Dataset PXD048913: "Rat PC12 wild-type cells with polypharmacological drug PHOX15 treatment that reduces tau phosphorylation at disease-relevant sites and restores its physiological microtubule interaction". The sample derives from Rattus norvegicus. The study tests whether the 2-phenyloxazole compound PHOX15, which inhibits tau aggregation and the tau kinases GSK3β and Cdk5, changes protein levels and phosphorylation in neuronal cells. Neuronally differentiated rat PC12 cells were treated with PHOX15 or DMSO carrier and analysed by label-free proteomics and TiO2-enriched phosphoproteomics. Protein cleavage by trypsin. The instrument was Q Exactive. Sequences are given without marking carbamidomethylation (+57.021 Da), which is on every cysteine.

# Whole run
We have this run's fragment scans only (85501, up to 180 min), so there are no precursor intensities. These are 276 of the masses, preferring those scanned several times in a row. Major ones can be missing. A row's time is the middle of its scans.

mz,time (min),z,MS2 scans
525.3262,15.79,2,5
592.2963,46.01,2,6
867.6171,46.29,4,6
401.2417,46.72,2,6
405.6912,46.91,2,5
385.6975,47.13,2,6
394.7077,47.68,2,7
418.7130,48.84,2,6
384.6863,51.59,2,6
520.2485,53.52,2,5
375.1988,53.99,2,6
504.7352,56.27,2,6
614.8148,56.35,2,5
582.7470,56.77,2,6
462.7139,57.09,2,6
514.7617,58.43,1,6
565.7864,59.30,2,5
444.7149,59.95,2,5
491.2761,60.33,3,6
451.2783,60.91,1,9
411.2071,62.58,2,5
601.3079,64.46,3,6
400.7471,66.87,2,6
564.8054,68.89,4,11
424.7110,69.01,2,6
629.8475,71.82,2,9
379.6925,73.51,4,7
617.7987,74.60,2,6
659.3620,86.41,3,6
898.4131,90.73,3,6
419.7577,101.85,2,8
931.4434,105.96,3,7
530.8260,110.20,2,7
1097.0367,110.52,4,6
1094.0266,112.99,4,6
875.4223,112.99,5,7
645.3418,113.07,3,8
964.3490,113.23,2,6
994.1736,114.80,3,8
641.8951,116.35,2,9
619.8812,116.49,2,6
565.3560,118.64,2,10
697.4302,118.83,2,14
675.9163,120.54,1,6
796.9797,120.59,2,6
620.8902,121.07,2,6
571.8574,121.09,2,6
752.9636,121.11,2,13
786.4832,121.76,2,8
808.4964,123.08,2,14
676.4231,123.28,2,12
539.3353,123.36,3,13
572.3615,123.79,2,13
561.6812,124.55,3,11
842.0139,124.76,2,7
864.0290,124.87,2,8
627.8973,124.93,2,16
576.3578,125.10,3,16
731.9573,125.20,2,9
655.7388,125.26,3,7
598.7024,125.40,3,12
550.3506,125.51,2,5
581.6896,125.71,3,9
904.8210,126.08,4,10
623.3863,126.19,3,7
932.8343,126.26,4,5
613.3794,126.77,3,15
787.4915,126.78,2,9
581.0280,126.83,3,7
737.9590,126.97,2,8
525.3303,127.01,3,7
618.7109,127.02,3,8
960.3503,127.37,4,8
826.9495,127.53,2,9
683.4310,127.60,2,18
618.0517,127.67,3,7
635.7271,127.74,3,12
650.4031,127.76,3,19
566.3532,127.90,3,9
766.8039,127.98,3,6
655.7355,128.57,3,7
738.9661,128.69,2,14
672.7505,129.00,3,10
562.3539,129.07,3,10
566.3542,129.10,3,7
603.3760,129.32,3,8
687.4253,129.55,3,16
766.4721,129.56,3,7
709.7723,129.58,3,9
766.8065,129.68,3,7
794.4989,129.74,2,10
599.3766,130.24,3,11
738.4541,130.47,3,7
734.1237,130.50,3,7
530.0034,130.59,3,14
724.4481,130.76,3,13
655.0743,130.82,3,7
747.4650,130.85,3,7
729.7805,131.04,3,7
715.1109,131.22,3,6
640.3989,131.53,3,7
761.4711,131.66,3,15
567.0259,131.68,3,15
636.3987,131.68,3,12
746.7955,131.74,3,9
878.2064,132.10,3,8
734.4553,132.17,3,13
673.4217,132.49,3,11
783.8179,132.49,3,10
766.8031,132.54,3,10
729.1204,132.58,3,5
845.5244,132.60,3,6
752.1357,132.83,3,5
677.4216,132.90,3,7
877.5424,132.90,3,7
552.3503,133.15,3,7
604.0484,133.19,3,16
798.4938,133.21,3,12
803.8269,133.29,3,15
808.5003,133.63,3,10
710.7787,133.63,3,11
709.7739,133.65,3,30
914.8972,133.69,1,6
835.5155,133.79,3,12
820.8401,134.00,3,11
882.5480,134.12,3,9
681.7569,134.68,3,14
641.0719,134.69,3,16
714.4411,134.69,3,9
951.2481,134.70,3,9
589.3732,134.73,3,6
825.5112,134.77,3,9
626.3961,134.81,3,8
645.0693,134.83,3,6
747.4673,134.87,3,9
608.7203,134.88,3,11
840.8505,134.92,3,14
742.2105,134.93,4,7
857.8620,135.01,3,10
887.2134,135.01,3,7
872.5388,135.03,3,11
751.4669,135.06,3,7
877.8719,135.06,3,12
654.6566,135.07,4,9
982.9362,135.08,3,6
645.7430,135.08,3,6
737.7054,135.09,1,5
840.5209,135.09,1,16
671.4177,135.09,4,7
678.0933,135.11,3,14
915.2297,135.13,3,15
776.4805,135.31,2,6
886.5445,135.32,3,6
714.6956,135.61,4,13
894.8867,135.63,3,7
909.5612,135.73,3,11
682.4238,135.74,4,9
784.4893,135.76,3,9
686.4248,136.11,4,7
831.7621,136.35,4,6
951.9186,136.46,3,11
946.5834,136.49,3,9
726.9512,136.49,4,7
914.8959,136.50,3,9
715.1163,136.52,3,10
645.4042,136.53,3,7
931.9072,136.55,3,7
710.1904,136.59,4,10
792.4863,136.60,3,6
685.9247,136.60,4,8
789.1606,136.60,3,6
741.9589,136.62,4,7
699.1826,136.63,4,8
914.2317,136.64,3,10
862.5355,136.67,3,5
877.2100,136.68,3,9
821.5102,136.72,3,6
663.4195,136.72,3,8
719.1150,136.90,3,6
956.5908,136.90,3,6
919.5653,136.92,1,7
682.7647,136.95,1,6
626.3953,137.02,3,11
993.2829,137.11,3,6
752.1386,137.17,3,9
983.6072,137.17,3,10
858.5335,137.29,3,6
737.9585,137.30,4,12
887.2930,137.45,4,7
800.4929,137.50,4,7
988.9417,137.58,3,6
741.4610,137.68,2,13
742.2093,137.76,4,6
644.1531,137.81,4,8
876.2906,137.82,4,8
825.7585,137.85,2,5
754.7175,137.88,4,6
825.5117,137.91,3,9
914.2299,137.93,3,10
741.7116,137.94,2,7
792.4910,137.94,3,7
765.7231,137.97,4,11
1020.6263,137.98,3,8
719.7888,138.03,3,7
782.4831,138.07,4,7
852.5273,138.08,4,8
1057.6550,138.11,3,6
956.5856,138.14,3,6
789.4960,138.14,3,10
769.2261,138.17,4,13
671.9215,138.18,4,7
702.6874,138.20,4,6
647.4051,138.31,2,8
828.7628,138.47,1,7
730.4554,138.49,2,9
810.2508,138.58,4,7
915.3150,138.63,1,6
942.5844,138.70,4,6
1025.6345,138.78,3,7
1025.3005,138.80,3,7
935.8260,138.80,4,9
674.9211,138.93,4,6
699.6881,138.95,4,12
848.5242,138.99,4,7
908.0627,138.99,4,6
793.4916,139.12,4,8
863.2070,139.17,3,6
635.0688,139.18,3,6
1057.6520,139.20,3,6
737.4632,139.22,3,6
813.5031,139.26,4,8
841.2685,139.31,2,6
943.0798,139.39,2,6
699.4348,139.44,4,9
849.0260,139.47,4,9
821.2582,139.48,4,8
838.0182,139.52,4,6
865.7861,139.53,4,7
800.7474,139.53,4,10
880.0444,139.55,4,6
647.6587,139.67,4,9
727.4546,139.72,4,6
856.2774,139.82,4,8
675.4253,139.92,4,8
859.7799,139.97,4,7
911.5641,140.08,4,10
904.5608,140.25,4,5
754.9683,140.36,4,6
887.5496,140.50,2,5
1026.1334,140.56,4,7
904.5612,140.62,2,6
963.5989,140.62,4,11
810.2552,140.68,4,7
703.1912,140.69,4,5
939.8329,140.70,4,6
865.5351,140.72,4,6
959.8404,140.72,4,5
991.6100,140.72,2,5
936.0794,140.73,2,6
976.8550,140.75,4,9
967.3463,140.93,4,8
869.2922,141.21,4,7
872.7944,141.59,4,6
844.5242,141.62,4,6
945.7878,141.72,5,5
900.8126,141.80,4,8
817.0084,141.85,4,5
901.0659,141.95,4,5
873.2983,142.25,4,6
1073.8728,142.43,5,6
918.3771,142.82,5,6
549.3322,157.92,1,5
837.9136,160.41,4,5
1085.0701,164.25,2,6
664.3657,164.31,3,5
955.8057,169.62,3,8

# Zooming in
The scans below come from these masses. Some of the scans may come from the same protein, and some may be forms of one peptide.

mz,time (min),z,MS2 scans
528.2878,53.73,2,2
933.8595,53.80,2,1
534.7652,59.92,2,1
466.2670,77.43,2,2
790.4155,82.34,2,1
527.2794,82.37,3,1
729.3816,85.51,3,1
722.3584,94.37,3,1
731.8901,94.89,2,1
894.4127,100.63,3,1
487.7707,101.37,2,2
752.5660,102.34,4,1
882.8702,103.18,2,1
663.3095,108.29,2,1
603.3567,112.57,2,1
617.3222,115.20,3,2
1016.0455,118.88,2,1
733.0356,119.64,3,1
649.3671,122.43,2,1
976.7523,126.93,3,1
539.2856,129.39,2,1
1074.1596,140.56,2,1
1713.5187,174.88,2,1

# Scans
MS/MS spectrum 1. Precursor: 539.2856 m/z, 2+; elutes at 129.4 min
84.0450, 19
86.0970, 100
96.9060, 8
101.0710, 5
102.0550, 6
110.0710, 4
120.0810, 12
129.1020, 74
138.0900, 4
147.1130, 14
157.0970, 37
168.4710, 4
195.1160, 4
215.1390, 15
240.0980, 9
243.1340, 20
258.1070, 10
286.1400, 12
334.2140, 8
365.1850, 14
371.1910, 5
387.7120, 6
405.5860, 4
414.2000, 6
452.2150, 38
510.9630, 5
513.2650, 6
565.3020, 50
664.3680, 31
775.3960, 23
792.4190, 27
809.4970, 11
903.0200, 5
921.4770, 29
Best candidate: [Carbamyl]-LEQVLSSMK (90%)
Source protein: Isocitrate dehydrogenase [NAD] subunit beta, mitochondrial (Idh3B, Q68FX0)
Fragment matches:
147.1130 y1
365.1850 y3
452.2150 y4
565.3020 y5
664.3680 y6
792.4190 y7
921.4770 y8
157.0970 b1
286.1400 b2
414.2000 b3
513.2650 b4
775.3960 y7-NH3
387.7120 y7-H2O^2
129.1020 a1
240.0980 int EQ-H2O
258.1070 int EQ
84.0450 Imm-E-H2O
86.0970 Imm-L/I
101.0710 Imm-Q
102.0550 Imm-E

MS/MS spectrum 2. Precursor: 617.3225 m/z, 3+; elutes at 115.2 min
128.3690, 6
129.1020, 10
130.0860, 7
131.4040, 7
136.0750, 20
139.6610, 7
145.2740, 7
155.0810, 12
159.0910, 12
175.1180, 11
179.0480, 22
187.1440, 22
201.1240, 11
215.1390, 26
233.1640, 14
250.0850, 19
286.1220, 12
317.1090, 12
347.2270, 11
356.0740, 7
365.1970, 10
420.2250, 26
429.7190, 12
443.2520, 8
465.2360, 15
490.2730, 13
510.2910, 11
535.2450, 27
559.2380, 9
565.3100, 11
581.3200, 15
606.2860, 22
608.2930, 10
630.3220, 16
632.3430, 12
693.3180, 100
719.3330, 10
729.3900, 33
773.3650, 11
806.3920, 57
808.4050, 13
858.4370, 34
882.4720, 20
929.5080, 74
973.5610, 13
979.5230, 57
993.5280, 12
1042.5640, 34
Best candidate: WFDVIFLAEEKEAPR (90%)
Source protein: G protein-coupled receptor 89B (Gpr89b, A0ABK0LFV2)
Fragment matches:
175.1180 y1
729.3900 y6
365.1970 y6^2
858.4370 y7
429.7190 y7^2
465.2360 y8^2
1042.5640 y9
808.4050 b6
159.0910 Imm-W
Looks chimeric with: TILESNDVPGMLAYSLK (3+), giving b2 215.1390, y3 347.2270, y4 510.2910, b7 773.3650, y8 882.4720, y9 979.5230

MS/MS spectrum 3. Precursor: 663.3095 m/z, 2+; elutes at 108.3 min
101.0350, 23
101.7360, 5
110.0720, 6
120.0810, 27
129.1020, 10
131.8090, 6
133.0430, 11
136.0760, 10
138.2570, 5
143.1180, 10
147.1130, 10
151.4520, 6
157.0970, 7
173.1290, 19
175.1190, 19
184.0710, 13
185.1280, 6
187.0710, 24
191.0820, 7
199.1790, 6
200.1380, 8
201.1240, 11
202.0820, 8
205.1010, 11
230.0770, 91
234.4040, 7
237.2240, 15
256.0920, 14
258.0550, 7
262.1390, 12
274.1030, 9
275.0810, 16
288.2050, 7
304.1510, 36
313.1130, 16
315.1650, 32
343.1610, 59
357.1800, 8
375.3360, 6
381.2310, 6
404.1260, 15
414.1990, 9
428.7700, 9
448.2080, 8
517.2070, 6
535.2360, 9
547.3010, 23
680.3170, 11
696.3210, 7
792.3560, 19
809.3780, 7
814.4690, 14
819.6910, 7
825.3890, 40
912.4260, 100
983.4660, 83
Best candidate: [Carbamyl]-GELASYDMQLR (85%)
Source protein: Isocitrate dehydrogenase [NAD] subunit beta, mitochondrial (Idh3B, Q68FX0)
Fragment matches:
175.1190 y1
288.2050 y2
547.3010 y4
825.3890 y6
912.4260 y7
983.4660 y8
101.0350 b1
230.0770 b2
343.1610 b3
414.1990 b4
448.2080 y7-NH3^2
202.0820 a2
315.1650 a3
185.1280 int LA
136.0760 Imm-Y

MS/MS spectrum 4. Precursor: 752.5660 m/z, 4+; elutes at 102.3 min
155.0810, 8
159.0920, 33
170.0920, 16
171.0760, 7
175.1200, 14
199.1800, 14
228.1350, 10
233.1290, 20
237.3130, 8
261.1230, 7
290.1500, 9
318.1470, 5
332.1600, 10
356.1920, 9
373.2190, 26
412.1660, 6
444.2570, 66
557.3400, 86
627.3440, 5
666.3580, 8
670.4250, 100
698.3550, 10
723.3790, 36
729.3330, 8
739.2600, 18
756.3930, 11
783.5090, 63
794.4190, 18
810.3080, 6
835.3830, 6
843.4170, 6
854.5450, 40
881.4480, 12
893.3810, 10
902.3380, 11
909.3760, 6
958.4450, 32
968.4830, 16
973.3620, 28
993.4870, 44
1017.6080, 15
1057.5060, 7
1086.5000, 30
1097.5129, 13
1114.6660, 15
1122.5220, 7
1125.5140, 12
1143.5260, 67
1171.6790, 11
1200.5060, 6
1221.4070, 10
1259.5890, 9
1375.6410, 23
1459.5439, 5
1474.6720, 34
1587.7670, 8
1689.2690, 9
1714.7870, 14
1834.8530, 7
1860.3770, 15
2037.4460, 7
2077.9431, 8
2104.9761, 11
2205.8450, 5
Best candidate: HPEAEDPSAEHPWCAWDVCEAWAEK (50%)
Source protein: Guanine nucleotide-binding protein-like 1 (Gnl1, Q6MG06), if the peptide is right
Fragment matches:
893.3810 y7
1200.5060 b11
159.0920 Imm-W
Looks chimeric with: IDRIEESDQGPYAIILAPTR (3+), giving y1 175.1200, y3 373.2190, y4 444.2570, y5 557.3400, b5 627.3440, y6 670.4250, b6 756.3930, y7 783.5090, b7 843.4170, y8 854.5450, b8 958.4450, y9 1017.6080, b9 1086.5000, y10 1114.6660, b10 1143.5260, y11 1171.6790, b13 1474.6720, b14 1587.7670

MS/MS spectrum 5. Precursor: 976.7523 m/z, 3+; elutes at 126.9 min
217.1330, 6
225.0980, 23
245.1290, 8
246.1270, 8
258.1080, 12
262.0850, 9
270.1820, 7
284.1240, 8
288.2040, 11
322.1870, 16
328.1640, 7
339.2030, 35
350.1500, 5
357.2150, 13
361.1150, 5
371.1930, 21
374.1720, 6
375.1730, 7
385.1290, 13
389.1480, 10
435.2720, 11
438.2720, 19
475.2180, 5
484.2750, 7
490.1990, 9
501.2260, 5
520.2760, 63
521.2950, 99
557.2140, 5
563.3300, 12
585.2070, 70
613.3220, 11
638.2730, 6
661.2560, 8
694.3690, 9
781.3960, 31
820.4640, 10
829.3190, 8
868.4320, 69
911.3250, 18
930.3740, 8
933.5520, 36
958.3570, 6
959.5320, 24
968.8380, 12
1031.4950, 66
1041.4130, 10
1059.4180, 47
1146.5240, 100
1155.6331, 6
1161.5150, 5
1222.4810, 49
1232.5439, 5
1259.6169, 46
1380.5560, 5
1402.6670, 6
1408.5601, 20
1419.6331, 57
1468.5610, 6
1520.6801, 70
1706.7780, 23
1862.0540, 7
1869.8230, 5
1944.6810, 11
Best candidate: SHCAEPFTEYWTCLDYSSMQLFR (99%)
Source protein: NADH dehydrogenase [ubiquinone] 1 alpha subcomplex subunit 8 (Ndufa8, F7EXQ7)
Fragment matches:
322.1870 y2
435.2720 y3
563.3300 y4
694.3690 y5
781.3960 y6
868.4320 y7
1031.4950 y8
1146.5240 y9
1259.6169 y10
1419.6331 y11
1520.6801 y12
1706.7780 y13
1869.8230 y14
225.0980 b2
385.1290 b3
585.2070 b5
829.3190 b7
930.3740 b8
1059.4180 b9
1222.4810 b10
1408.5601 b11
1041.4130 b9-H2O
557.2140 a5
1380.5560 a11
217.1330 int PF-CO
245.1290 int PF
262.0850 int TC
350.1500 int YW
361.1150 int CAE
374.1720 int EPF
389.1480 int CLD
475.2180 int EPFT
490.1990 int TCLD

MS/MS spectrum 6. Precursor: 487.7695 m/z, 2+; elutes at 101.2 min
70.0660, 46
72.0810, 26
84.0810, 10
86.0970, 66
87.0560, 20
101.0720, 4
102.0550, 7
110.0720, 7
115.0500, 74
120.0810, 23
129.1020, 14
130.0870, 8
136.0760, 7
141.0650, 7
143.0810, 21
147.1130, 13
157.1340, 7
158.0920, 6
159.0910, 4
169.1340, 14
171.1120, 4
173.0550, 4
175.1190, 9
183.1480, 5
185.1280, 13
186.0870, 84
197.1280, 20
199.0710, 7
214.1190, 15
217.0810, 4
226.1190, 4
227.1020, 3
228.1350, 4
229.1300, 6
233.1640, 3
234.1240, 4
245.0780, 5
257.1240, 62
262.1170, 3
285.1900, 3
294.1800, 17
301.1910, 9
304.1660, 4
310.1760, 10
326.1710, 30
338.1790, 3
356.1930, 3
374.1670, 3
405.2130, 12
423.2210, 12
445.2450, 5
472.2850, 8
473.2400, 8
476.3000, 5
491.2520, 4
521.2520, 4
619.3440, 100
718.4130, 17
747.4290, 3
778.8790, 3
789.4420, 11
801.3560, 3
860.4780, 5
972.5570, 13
Best candidate: [Carbamyl]-AAAVPVEFK (85%)
Source protein: Isocitrate dehydrogenase [NAD] subunit beta, mitochondrial (Idh3B, Q68FX0)
Fragment matches:
147.1130 y1
294.1800 y2
423.2210 y3
619.3440 y5
310.1760 y5^2
718.4130 y6
789.4420 y7
860.4780 y8
115.0500 b1
186.0870 b2
257.1240 b3
356.1930 b4
129.1020 y1-H2O
130.0870 y1-NH3
405.2130 y3-H2O
338.1790 b4-H2O
87.0560 a1
158.0920 a2
229.1300 a3
143.0810 int AA
169.1340 int VP-CO
171.1120 int AV
197.1280 int VP
326.1710 int PVE
473.2400 int PVEF
70.0660 Imm-P
72.0810 Imm-V
84.0810 Imm-K-NH3
102.0550 Imm-E
120.0810 Imm-F

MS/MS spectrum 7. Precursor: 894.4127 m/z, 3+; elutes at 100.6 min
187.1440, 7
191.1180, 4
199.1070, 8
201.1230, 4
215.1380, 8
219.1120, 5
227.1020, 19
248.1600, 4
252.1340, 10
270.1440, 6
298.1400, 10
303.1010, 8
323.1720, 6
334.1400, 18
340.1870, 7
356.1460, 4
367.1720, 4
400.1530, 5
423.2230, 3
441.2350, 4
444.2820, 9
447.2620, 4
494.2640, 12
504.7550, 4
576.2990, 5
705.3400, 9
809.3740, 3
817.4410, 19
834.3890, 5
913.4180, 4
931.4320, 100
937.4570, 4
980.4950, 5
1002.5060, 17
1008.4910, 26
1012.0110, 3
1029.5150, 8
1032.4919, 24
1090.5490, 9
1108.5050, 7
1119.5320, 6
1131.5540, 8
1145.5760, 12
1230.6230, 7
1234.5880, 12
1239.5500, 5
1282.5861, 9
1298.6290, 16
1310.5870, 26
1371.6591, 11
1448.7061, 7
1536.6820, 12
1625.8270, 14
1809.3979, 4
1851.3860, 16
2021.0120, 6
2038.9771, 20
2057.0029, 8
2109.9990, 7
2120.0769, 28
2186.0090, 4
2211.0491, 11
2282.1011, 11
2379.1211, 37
Best candidate: [Acetyl]-MEPATAPRPDMAPELTPEEEQATK (90%)
Source protein: Tyrosine-protein phosphatase non-receptor type 9 (Ptpn9, Q641Z2)
Fragment matches:
248.1600 y2
447.2620 y4
576.2990 y5
705.3400 y6
834.3890 y7
931.4320 y8
1032.4919 y9
1145.5760 y10
1371.6591 y12
2038.9771 y18
2109.9990 y19
2211.0491 y20
2282.1011 y21
2379.1211 y22
303.1010 b2
400.1530 b3
1108.5050 b10
1239.5500 b11
1310.5870 b12
1536.6820 b14
913.4180 y8-H2O
1282.5861 a12
187.1440 int LT-CO
199.1070 int TP
215.1380 int LT
227.1020 int EP
252.1340 int PAT-H2O
270.1440 int PAT
298.1400 int EPA
340.1870 int PEL
356.1460 int PEE
441.2350 int PELT
Looks chimeric with: AFDLNPPEAVPQQKDPDPEFPTVK (3+), giving b2 219.1120, b3 334.1400, y4 444.2820, y7 817.4410, y14 1625.8270

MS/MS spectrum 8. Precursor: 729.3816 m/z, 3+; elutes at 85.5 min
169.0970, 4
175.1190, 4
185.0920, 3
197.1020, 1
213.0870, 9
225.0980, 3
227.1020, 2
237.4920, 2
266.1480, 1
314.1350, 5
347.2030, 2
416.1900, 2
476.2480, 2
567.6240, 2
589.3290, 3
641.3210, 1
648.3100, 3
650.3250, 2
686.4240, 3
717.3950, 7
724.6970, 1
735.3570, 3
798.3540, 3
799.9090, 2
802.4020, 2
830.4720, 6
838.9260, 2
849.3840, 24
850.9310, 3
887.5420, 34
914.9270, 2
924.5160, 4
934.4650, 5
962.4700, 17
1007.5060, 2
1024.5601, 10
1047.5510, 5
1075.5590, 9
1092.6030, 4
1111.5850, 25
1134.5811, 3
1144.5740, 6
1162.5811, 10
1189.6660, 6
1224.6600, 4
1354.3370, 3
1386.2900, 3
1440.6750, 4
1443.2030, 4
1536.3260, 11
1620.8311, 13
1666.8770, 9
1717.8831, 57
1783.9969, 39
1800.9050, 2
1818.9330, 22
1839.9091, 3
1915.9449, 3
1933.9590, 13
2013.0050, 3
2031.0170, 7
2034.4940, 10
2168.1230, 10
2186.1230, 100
Best candidate: RQAYESNLISHGLQLEATR (99%)
Source protein: Anoctamin (Ano6, A0A8I6AA94)
Fragment matches:
175.1190 y1
347.2030 y3
476.2480 y4
589.3290 y5
717.3950 y6
830.4720 y7
1024.5601 y9
1111.5850 y10
1224.6600 y11
648.3100 b5
849.3840 b7
962.4700 b8
1075.5590 b9
1162.5811 b10
650.3250 b11^2
2013.0050 y18-NH3
416.1900 b7-H2O^2
1144.5740 b10-H2O
641.3210 b11-H2O^2
1047.5510 a9
2186.1230 precursor
Looks chimeric with: ASPDTPPERVDENGPELLPR (3+), giving y14 1620.8311, y15 1717.8831, y16 1818.9330, y17 1933.9590, y18 2031.0170

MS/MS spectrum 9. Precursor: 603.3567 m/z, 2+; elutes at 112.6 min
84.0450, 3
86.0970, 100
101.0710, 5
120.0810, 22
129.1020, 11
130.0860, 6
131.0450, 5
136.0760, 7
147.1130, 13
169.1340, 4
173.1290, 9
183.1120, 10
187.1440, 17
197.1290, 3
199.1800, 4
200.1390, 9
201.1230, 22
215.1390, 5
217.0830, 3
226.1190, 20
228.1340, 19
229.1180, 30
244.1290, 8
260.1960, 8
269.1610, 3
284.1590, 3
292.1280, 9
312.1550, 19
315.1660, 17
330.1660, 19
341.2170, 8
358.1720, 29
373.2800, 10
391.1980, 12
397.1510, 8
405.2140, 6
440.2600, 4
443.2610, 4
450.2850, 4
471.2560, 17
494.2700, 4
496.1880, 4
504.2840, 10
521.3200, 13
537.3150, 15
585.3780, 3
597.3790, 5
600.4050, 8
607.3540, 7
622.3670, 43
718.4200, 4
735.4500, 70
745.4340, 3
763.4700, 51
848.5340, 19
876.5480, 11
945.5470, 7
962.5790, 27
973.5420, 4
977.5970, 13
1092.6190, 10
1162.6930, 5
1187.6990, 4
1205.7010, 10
Best candidate: LDTIYQVLLK (90%)
Source protein: E3 ubiquitin/ISG15 ligase TRIM25 (Trim25, Q6P7B3)
Fragment matches:
147.1130 y1
260.1960 y2
373.2800 y3
600.4050 y5
763.4700 y6
876.5480 y7
977.5970 y8
1092.6190 y9
229.1180 b2
330.1660 b3
129.1020 y1-H2O
130.0860 y1-NH3
312.1550 b3-H2O
201.1230 a2
341.2170 int QVL
391.1980 int YQV
405.2140 int IYQ
504.2840 int IYQV
84.0450 Imm-Q-NH3
86.0970 Imm-L/I
101.0710 Imm-Q
136.0760 Imm-Y

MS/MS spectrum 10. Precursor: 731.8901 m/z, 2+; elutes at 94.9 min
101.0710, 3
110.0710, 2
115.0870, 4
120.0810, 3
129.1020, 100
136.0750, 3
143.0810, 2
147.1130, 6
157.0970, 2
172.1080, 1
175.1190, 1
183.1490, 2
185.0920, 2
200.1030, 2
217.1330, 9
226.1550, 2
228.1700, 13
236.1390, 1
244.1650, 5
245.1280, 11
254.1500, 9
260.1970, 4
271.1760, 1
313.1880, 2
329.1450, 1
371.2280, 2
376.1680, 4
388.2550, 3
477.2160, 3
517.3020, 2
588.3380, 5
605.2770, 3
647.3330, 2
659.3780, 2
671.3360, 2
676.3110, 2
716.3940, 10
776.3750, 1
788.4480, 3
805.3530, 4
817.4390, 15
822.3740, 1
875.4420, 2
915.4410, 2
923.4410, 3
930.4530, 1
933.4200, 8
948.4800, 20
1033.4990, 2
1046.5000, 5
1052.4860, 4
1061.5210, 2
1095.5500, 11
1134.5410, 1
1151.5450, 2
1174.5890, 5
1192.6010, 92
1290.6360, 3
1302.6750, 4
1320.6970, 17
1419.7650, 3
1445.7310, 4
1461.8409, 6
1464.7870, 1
Best candidate: TTAATQTTVATPTAK (50%)
Source protein: Low density lipoprotein receptor class A domain containing 2 (Ldlrad2, D4A2E6), if the peptide is right
Fragment matches:
147.1130 y1
517.3020 y5
588.3380 y6
788.4480 y8
776.3750 b8
875.4420 b9
129.1020 y1-H2O
185.0920 b2-H2O
101.0710 Imm-Q

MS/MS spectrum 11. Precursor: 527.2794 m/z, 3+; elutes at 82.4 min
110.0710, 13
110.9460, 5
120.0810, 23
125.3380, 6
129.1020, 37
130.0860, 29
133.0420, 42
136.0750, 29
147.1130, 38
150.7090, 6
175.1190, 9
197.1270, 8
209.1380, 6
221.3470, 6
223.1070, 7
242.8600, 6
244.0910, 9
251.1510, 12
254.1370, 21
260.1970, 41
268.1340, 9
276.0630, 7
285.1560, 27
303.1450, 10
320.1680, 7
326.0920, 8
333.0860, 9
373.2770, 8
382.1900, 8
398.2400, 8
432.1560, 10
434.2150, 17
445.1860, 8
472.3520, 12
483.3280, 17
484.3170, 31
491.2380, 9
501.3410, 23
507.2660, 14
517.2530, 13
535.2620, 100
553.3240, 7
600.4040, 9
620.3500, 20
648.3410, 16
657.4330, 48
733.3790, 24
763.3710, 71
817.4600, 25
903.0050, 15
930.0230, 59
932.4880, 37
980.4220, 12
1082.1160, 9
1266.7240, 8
Best candidate: YRNTLDCGVQILK (99%)
Source protein: Tricarboxylate transport protein, mitochondrial (Slc25a1, P32089)
Fragment matches:
147.1130 y1
260.1970 y2
373.2770 y3
501.3410 y4
600.4040 y5
657.4330 y6
817.4600 y7
932.4880 y8
320.1680 b2
434.2150 b3
535.2620 b4
268.1340 b4^2
648.3410 b5
763.3710 b6
382.1900 b6^2
980.4220 b8
129.1020 y1-H2O
130.0860 y1-NH3
483.3280 y4-H2O
484.3170 y4-NH3
303.1450 b2-NH3
517.2530 b4-H2O
507.2660 a4
620.3500 a5
276.0630 int DC
285.1560 int GVQ
333.0860 int DCG
398.2400 int GVQI
432.1560 int DCGV
445.1860 int CGVQ
133.0420 Imm-C(cam)
136.0750 Imm-Y

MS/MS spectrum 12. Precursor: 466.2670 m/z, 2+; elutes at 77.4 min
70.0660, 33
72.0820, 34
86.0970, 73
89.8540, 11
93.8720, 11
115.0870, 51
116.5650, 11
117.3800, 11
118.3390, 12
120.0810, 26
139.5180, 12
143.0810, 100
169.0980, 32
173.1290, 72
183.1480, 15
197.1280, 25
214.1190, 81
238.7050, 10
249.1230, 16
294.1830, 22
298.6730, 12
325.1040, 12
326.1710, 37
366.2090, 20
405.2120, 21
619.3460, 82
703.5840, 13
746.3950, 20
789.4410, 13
Against scan 6, this peptide measures about 43.00 Da lighter. The peaks in common include scan 6's y2, y5 and y7. Moved by the same mass: scan 6's b2 to 143.0810, b3 to 214.1190.
Best candidate: AAAVPVEFK (98%)
Source protein: Isocitrate dehydrogenase [NAD] subunit beta, mitochondrial (Idh3B, Q68FX0)
Fragment matches:
294.1830 y2
619.3460 y5
789.4410 y7
143.0810 b2
214.1190 b3
405.2120 y3-H2O
115.0870 a2
197.1280 int VP
326.1710 int PVE
70.0660 Imm-P
72.0820 Imm-V
120.0810 Imm-F

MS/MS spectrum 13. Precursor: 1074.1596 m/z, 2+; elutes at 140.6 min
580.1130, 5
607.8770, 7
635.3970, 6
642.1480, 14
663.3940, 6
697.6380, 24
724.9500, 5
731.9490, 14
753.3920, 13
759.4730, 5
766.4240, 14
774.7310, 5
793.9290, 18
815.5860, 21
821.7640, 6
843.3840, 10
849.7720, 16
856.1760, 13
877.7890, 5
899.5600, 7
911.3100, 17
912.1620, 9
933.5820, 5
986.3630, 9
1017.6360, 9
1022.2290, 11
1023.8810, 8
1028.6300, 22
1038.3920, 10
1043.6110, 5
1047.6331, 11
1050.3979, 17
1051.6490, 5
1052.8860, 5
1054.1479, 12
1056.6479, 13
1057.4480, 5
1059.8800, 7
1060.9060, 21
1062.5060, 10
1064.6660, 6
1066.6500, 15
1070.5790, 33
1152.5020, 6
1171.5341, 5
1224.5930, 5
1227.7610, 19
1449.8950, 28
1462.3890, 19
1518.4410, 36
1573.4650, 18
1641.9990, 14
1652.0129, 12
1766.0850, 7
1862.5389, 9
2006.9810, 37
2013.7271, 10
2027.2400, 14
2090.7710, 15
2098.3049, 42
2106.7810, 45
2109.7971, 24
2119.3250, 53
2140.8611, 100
Best candidate: no peptide assigned

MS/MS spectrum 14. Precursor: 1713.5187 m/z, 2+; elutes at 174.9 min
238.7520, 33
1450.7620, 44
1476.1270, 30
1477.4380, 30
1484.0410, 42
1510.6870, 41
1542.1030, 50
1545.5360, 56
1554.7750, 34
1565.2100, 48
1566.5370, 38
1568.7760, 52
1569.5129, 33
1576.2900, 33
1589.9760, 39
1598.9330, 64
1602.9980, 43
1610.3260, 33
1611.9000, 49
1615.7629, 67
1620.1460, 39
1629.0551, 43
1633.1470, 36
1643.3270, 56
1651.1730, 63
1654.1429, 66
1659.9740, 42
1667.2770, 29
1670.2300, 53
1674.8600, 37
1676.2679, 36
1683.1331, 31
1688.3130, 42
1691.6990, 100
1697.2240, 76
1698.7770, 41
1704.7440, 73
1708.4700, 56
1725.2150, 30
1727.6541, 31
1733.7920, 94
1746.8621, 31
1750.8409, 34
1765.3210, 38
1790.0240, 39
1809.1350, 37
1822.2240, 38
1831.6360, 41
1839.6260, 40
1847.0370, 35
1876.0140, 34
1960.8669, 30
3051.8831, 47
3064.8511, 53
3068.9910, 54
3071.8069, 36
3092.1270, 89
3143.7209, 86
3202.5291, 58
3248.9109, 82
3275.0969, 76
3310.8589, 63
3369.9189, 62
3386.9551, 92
Best candidate: unknown

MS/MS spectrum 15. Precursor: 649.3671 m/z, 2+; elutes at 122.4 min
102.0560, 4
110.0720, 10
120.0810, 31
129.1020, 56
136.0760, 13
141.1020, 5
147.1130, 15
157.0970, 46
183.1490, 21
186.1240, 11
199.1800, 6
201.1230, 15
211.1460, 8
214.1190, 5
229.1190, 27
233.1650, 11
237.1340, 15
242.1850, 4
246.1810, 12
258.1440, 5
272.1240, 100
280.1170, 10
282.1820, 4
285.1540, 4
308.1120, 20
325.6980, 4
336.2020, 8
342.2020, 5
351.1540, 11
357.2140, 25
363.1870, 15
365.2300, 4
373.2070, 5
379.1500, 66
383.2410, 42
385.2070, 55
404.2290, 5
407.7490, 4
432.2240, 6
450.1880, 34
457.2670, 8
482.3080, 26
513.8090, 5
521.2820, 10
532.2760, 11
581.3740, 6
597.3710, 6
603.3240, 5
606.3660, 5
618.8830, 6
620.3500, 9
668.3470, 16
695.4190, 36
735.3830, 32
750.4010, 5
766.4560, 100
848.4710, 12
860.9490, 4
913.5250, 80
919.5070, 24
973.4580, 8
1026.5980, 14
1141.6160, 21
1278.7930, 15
Best candidate: [Carbamyl]-LDLFANVVHVK (90%)
Source protein: Isocitrate dehydrogenase [NAD] subunit beta, mitochondrial (Idh3B, Q68FX0)
Fragment matches:
147.1130 y1
246.1810 y2
383.2410 y3
482.3080 y4
581.3740 y5
695.4190 y6
766.4560 y7
913.5250 y8
457.2670 y8^2
1026.5980 y9
513.8090 y9^2
157.0970 b1
272.1240 b2
385.2070 b3
532.2760 b4
365.2300 y3-H2O
129.1020 a1
357.2140 a3
186.1240 int NV-CO
201.1230 int DL-CO
214.1190 int NV
229.1190 int DL
237.1340 int VH
285.1540 int ANV
336.2020 int VVH
432.2240 int FANV
110.0720 Imm-H
120.0810 Imm-F

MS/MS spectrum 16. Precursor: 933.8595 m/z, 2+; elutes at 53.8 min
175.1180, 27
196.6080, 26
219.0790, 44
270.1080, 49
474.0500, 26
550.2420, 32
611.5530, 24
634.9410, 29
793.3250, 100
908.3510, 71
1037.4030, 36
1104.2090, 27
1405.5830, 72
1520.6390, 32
Best candidate: M[Oxidation]AEGGPGDVEDAGDCSGAR (90%)
Source protein: Armadillo repeat-containing X-linked protein 3 (Armcx3, Q5XID7)
Fragment matches:
175.1180 y1
550.2420 y5
793.3250 y8
908.3510 y9
1037.4030 y10
1405.5830 y14
219.0790 b2
270.1080 int PGD

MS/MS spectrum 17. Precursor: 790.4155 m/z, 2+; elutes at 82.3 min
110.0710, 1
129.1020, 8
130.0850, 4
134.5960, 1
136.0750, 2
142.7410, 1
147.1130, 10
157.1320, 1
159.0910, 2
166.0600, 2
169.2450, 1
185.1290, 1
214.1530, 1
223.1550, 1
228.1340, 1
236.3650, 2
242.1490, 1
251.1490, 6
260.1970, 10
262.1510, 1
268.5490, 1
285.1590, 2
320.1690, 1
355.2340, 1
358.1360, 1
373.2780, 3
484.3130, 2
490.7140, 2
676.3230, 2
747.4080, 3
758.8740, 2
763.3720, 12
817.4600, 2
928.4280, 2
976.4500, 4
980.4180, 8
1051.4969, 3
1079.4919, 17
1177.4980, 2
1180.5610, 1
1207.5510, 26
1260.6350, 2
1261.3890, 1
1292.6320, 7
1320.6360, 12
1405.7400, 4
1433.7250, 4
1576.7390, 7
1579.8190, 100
Same neutral mass as scan 11, in a different charge state and at about the same time. Recurring here: that scan's b2, b6, b8, y1, y2, y3 and y7.
Best candidate: YRNTLDCGVQILK (99%)
Source protein: Tricarboxylate transport protein, mitochondrial (Slc25a1, P32089)
Fragment matches:
147.1130 y1
260.1970 y2
373.2780 y3
817.4600 y7
320.1690 b2
763.3720 b6
980.4180 b8
490.7140 b8^2
1079.4919 b9
1207.5510 b10
1320.6360 b11
1433.7250 b12
129.1020 y1-H2O
130.0850 y1-NH3
484.3130 y4-NH3
1051.4969 a9
1292.6320 a11
1579.8190 precursor
355.2340 int QIL
136.0750 Imm-Y

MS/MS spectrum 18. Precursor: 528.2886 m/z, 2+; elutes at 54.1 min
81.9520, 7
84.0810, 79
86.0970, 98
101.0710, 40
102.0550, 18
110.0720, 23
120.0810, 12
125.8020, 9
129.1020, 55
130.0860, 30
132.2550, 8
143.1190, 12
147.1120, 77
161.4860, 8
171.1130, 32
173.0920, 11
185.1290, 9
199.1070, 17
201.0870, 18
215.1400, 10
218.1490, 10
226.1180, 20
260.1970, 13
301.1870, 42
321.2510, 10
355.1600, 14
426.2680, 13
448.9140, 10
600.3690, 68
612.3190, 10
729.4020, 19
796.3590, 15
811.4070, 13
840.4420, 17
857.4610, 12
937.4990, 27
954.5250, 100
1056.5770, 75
Best candidate: TPQEPGSVLK (99%)
Source protein: Guanine nucleotide-binding protein-like 1 (Gnl1, Q6MG06)
Fragment matches:
147.1120 y1
260.1970 y2
600.3690 y6
729.4020 y7
857.4610 y8
954.5250 y9
199.1070 b2
129.1020 y1-H2O
130.0860 y1-NH3
840.4420 y8-NH3
937.4990 y9-NH3
171.1130 a2
226.1180 int PQ
355.1600 int PQE
84.0810 Imm-K-NH3
86.0970 Imm-L/I
101.0710 Imm-Q
102.0550 Imm-E

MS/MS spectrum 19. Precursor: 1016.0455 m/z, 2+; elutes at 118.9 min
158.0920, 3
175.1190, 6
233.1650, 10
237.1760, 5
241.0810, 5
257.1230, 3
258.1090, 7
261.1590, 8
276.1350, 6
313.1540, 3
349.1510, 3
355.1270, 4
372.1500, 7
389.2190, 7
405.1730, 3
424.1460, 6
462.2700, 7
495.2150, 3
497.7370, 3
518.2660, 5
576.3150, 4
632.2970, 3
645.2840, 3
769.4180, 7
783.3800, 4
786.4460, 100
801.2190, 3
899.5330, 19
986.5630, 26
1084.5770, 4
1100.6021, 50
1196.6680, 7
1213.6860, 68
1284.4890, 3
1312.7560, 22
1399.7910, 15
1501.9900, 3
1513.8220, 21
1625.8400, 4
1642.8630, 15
Best candidate: LFQENSVLNSLPLNSLSR (99%)
Source protein: Renin receptor (Atp6ap2, Q6AXS4)
Fragment matches:
175.1190 y1
462.2700 y4
576.3150 y5
786.4460 y7
899.5330 y8
986.5630 y9
1100.6021 y10
1213.6860 y11
1312.7560 y12
1399.7910 y13
1513.8220 y14
1642.8630 y15
261.1590 b2
389.2190 b3
518.2660 b4
632.2970 b5
158.0920 y1-NH3
769.4180 y7-NH3
1196.6680 y11-NH3
1625.8400 y15-NH3
233.1650 a2
258.1090 int QE
276.1350 int FQ
372.1500 int QEN

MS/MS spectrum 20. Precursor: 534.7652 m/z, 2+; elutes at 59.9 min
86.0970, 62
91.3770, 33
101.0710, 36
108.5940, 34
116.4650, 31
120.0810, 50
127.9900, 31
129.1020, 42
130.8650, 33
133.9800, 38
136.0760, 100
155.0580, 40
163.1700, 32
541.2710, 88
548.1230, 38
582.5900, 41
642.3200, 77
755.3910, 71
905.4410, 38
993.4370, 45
Best candidate: unidentified

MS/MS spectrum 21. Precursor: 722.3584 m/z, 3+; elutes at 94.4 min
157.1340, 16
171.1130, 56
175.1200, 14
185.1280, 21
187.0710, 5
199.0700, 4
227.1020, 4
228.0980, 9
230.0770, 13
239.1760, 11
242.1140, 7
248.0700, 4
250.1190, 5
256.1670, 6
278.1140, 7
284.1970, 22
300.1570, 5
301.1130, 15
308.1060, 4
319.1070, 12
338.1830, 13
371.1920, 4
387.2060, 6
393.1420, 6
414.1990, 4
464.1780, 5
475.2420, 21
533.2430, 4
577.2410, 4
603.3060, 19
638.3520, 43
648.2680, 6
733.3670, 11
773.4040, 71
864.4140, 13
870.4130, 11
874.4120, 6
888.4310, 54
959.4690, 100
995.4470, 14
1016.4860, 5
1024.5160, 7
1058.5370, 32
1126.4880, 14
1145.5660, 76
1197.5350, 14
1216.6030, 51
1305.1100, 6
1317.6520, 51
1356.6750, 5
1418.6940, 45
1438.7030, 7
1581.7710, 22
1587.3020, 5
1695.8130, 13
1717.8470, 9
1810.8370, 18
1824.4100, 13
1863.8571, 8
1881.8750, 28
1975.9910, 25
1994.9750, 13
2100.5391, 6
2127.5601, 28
Best candidate: VALADNYTTASVADGLQHYR (99%)
Source protein: E3 ubiquitin/ISG15 ligase TRIM25 (Trim25, Q6P7B3)
Fragment matches:
175.1200 y1
338.1830 y2
475.2420 y3
603.3060 y4
773.4040 y6
387.2060 y6^2
888.4310 y7
959.4690 y8
1058.5370 y9
1145.5660 y10
1216.6030 y11
1317.6520 y12
1418.6940 y13
1581.7710 y14
1695.8130 y15
1810.8370 y16
1881.8750 y17
1994.9750 y18
171.1130 b2
284.1970 b3
870.4130 y7-H2O
1863.8571 y17-H2O
157.1340 int AL-CO
185.1280 int AL
187.0710 int AD
230.0770 int DN
250.1190 int NY-CO
256.1670 int ALA
278.1140 int NY
300.1570 int LAD
301.1130 int ADN
371.1920 int ALAD
393.1420 int DNY
414.1990 int LADN
464.1780 int ADNY

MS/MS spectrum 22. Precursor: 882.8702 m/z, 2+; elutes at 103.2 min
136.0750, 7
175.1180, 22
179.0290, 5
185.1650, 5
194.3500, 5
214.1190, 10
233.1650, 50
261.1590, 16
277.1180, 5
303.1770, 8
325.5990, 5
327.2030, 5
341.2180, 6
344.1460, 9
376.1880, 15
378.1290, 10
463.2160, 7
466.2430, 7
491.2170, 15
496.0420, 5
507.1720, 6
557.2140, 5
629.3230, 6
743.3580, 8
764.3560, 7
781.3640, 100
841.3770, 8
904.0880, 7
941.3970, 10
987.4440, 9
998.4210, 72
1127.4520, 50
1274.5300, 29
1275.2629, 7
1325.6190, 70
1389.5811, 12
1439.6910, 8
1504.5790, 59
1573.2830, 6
Best candidate: FLDDFEGCPSMYQR (99%)
Source protein: Gamma-glutamylaminecyclotransferase (Ggact, Q4KM86)
Fragment matches:
175.1180 y1
303.1770 y2
466.2430 y3
781.3640 y6
941.3970 y7
998.4210 y8
1127.4520 y9
1274.5300 y10
1389.5811 y11
1504.5790 y12
261.1590 b2
376.1880 b3
491.2170 b4
233.1650 a2
463.2160 a4
277.1180 int FE
344.1460 int LDD
378.1290 int DDF
507.1720 int DDFE
136.0750 Imm-Y

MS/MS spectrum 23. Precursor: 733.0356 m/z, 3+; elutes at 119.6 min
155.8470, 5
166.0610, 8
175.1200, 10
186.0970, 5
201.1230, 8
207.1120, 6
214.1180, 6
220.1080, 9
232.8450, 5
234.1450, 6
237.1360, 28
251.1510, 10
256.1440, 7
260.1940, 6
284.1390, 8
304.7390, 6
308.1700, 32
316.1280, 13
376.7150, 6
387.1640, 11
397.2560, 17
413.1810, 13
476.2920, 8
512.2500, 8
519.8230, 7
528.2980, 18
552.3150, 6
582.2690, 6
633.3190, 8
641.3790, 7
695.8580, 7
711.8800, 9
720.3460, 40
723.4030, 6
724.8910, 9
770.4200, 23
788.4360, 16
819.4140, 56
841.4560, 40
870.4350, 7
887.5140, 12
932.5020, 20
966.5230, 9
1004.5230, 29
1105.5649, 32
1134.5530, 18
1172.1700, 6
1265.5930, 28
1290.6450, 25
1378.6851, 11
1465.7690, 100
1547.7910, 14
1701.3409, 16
Best candidate: VHAPWEVLCTYAEIMHIK (99%)
Source protein: Anoctamin (Ano6, A0A8I6AA94)
Fragment matches:
260.1940 y2
397.2560 y3
528.2980 y4
641.3790 y5
770.4200 y6
841.4560 y7
1004.5230 y8
1105.5649 y9
1265.5930 y10
1378.6851 y11
237.1360 b2
308.1700 b3
720.3460 b6
819.4140 b7
932.5020 b8
376.7150 y6-H2O^2
251.1510 int HI
256.1440 int PW-CO
284.1390 int PW
316.1280 int WE
413.1810 int PWE
512.2500 int PWEV

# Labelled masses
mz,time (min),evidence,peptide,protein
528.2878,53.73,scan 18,TPQEPGSVLK,Gnl1
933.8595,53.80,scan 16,M[Oxidation]AEGGPGDVEDAGDCSGAR,Armcx3
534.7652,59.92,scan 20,unknown,-
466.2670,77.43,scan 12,AAAVPVEFK,Idh3B
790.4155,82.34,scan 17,YRNTLDCGVQILK,Slc25a1
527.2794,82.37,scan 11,YRNTLDCGVQILK,Slc25a1
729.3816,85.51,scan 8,RQAYESNLISHGLQLEATR,Ano6
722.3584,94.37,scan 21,VALADNYTTASVADGLQHYR,Trim25
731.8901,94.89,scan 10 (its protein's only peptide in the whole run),TTAATQTTVATPTAK (only a guess),"Ldlrad2, if the peptide is right (rests on one peptide)"
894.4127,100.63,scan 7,[Acetyl]-MEPATAPRPDMAPELTPEEEQATK,Ptpn9
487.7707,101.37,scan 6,[Carbamyl]-AAAVPVEFK,Idh3B
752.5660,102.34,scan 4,HPEAEDPSAEHPWCAWDVCEAWAEK (uncertain),"Gnl1, if the peptide is right"
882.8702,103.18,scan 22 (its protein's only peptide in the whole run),FLDDFEGCPSMYQR,Ggact (rests on one peptide)
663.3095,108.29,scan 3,[Carbamyl]-GELASYDMQLR,Idh3B
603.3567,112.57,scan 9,LDTIYQVLLK,Trim25
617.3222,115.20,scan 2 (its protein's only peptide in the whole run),WFDVIFLAEEKEAPR,Gpr89b (rests on one peptide)
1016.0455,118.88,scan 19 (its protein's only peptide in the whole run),LFQENSVLNSLPLNSLSR,Atp6ap2 (rests on one peptide)
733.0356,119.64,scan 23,VHAPWEVLCTYAEIMHIK,Ano6
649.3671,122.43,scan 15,[Carbamyl]-LDLFANVVHVK,Idh3B
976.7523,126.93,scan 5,SHCAEPFTEYWTCLDYSSMQLFR,Ndufa8
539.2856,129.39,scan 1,[Carbamyl]-LEQVLSSMK,Idh3B
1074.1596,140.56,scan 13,unknown,-
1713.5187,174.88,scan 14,unknown,-

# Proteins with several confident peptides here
- Scans 1, 3, 6, 12 and 15: 4 peptides of Isocitrate dehydrogenase [NAD] subunit beta, mitochondrial (Idh3B, Q68FX0). These scans cover residues 73-81, 97-105, 123-133 and 136-146 of its 385 residues.
- Scans 8 and 23: 2 peptides of Anoctamin (Ano6, A0A8I6AA94). These scans cover residues 119-137 and 149-166 of its 932 residues.
- Scans 9 and 21: 2 peptides of E3 ubiquitin/ISG15 ligase TRIM25 (Trim25, Q6P7B3). These scans cover residues 273-282 and 484-503 of its 643 residues.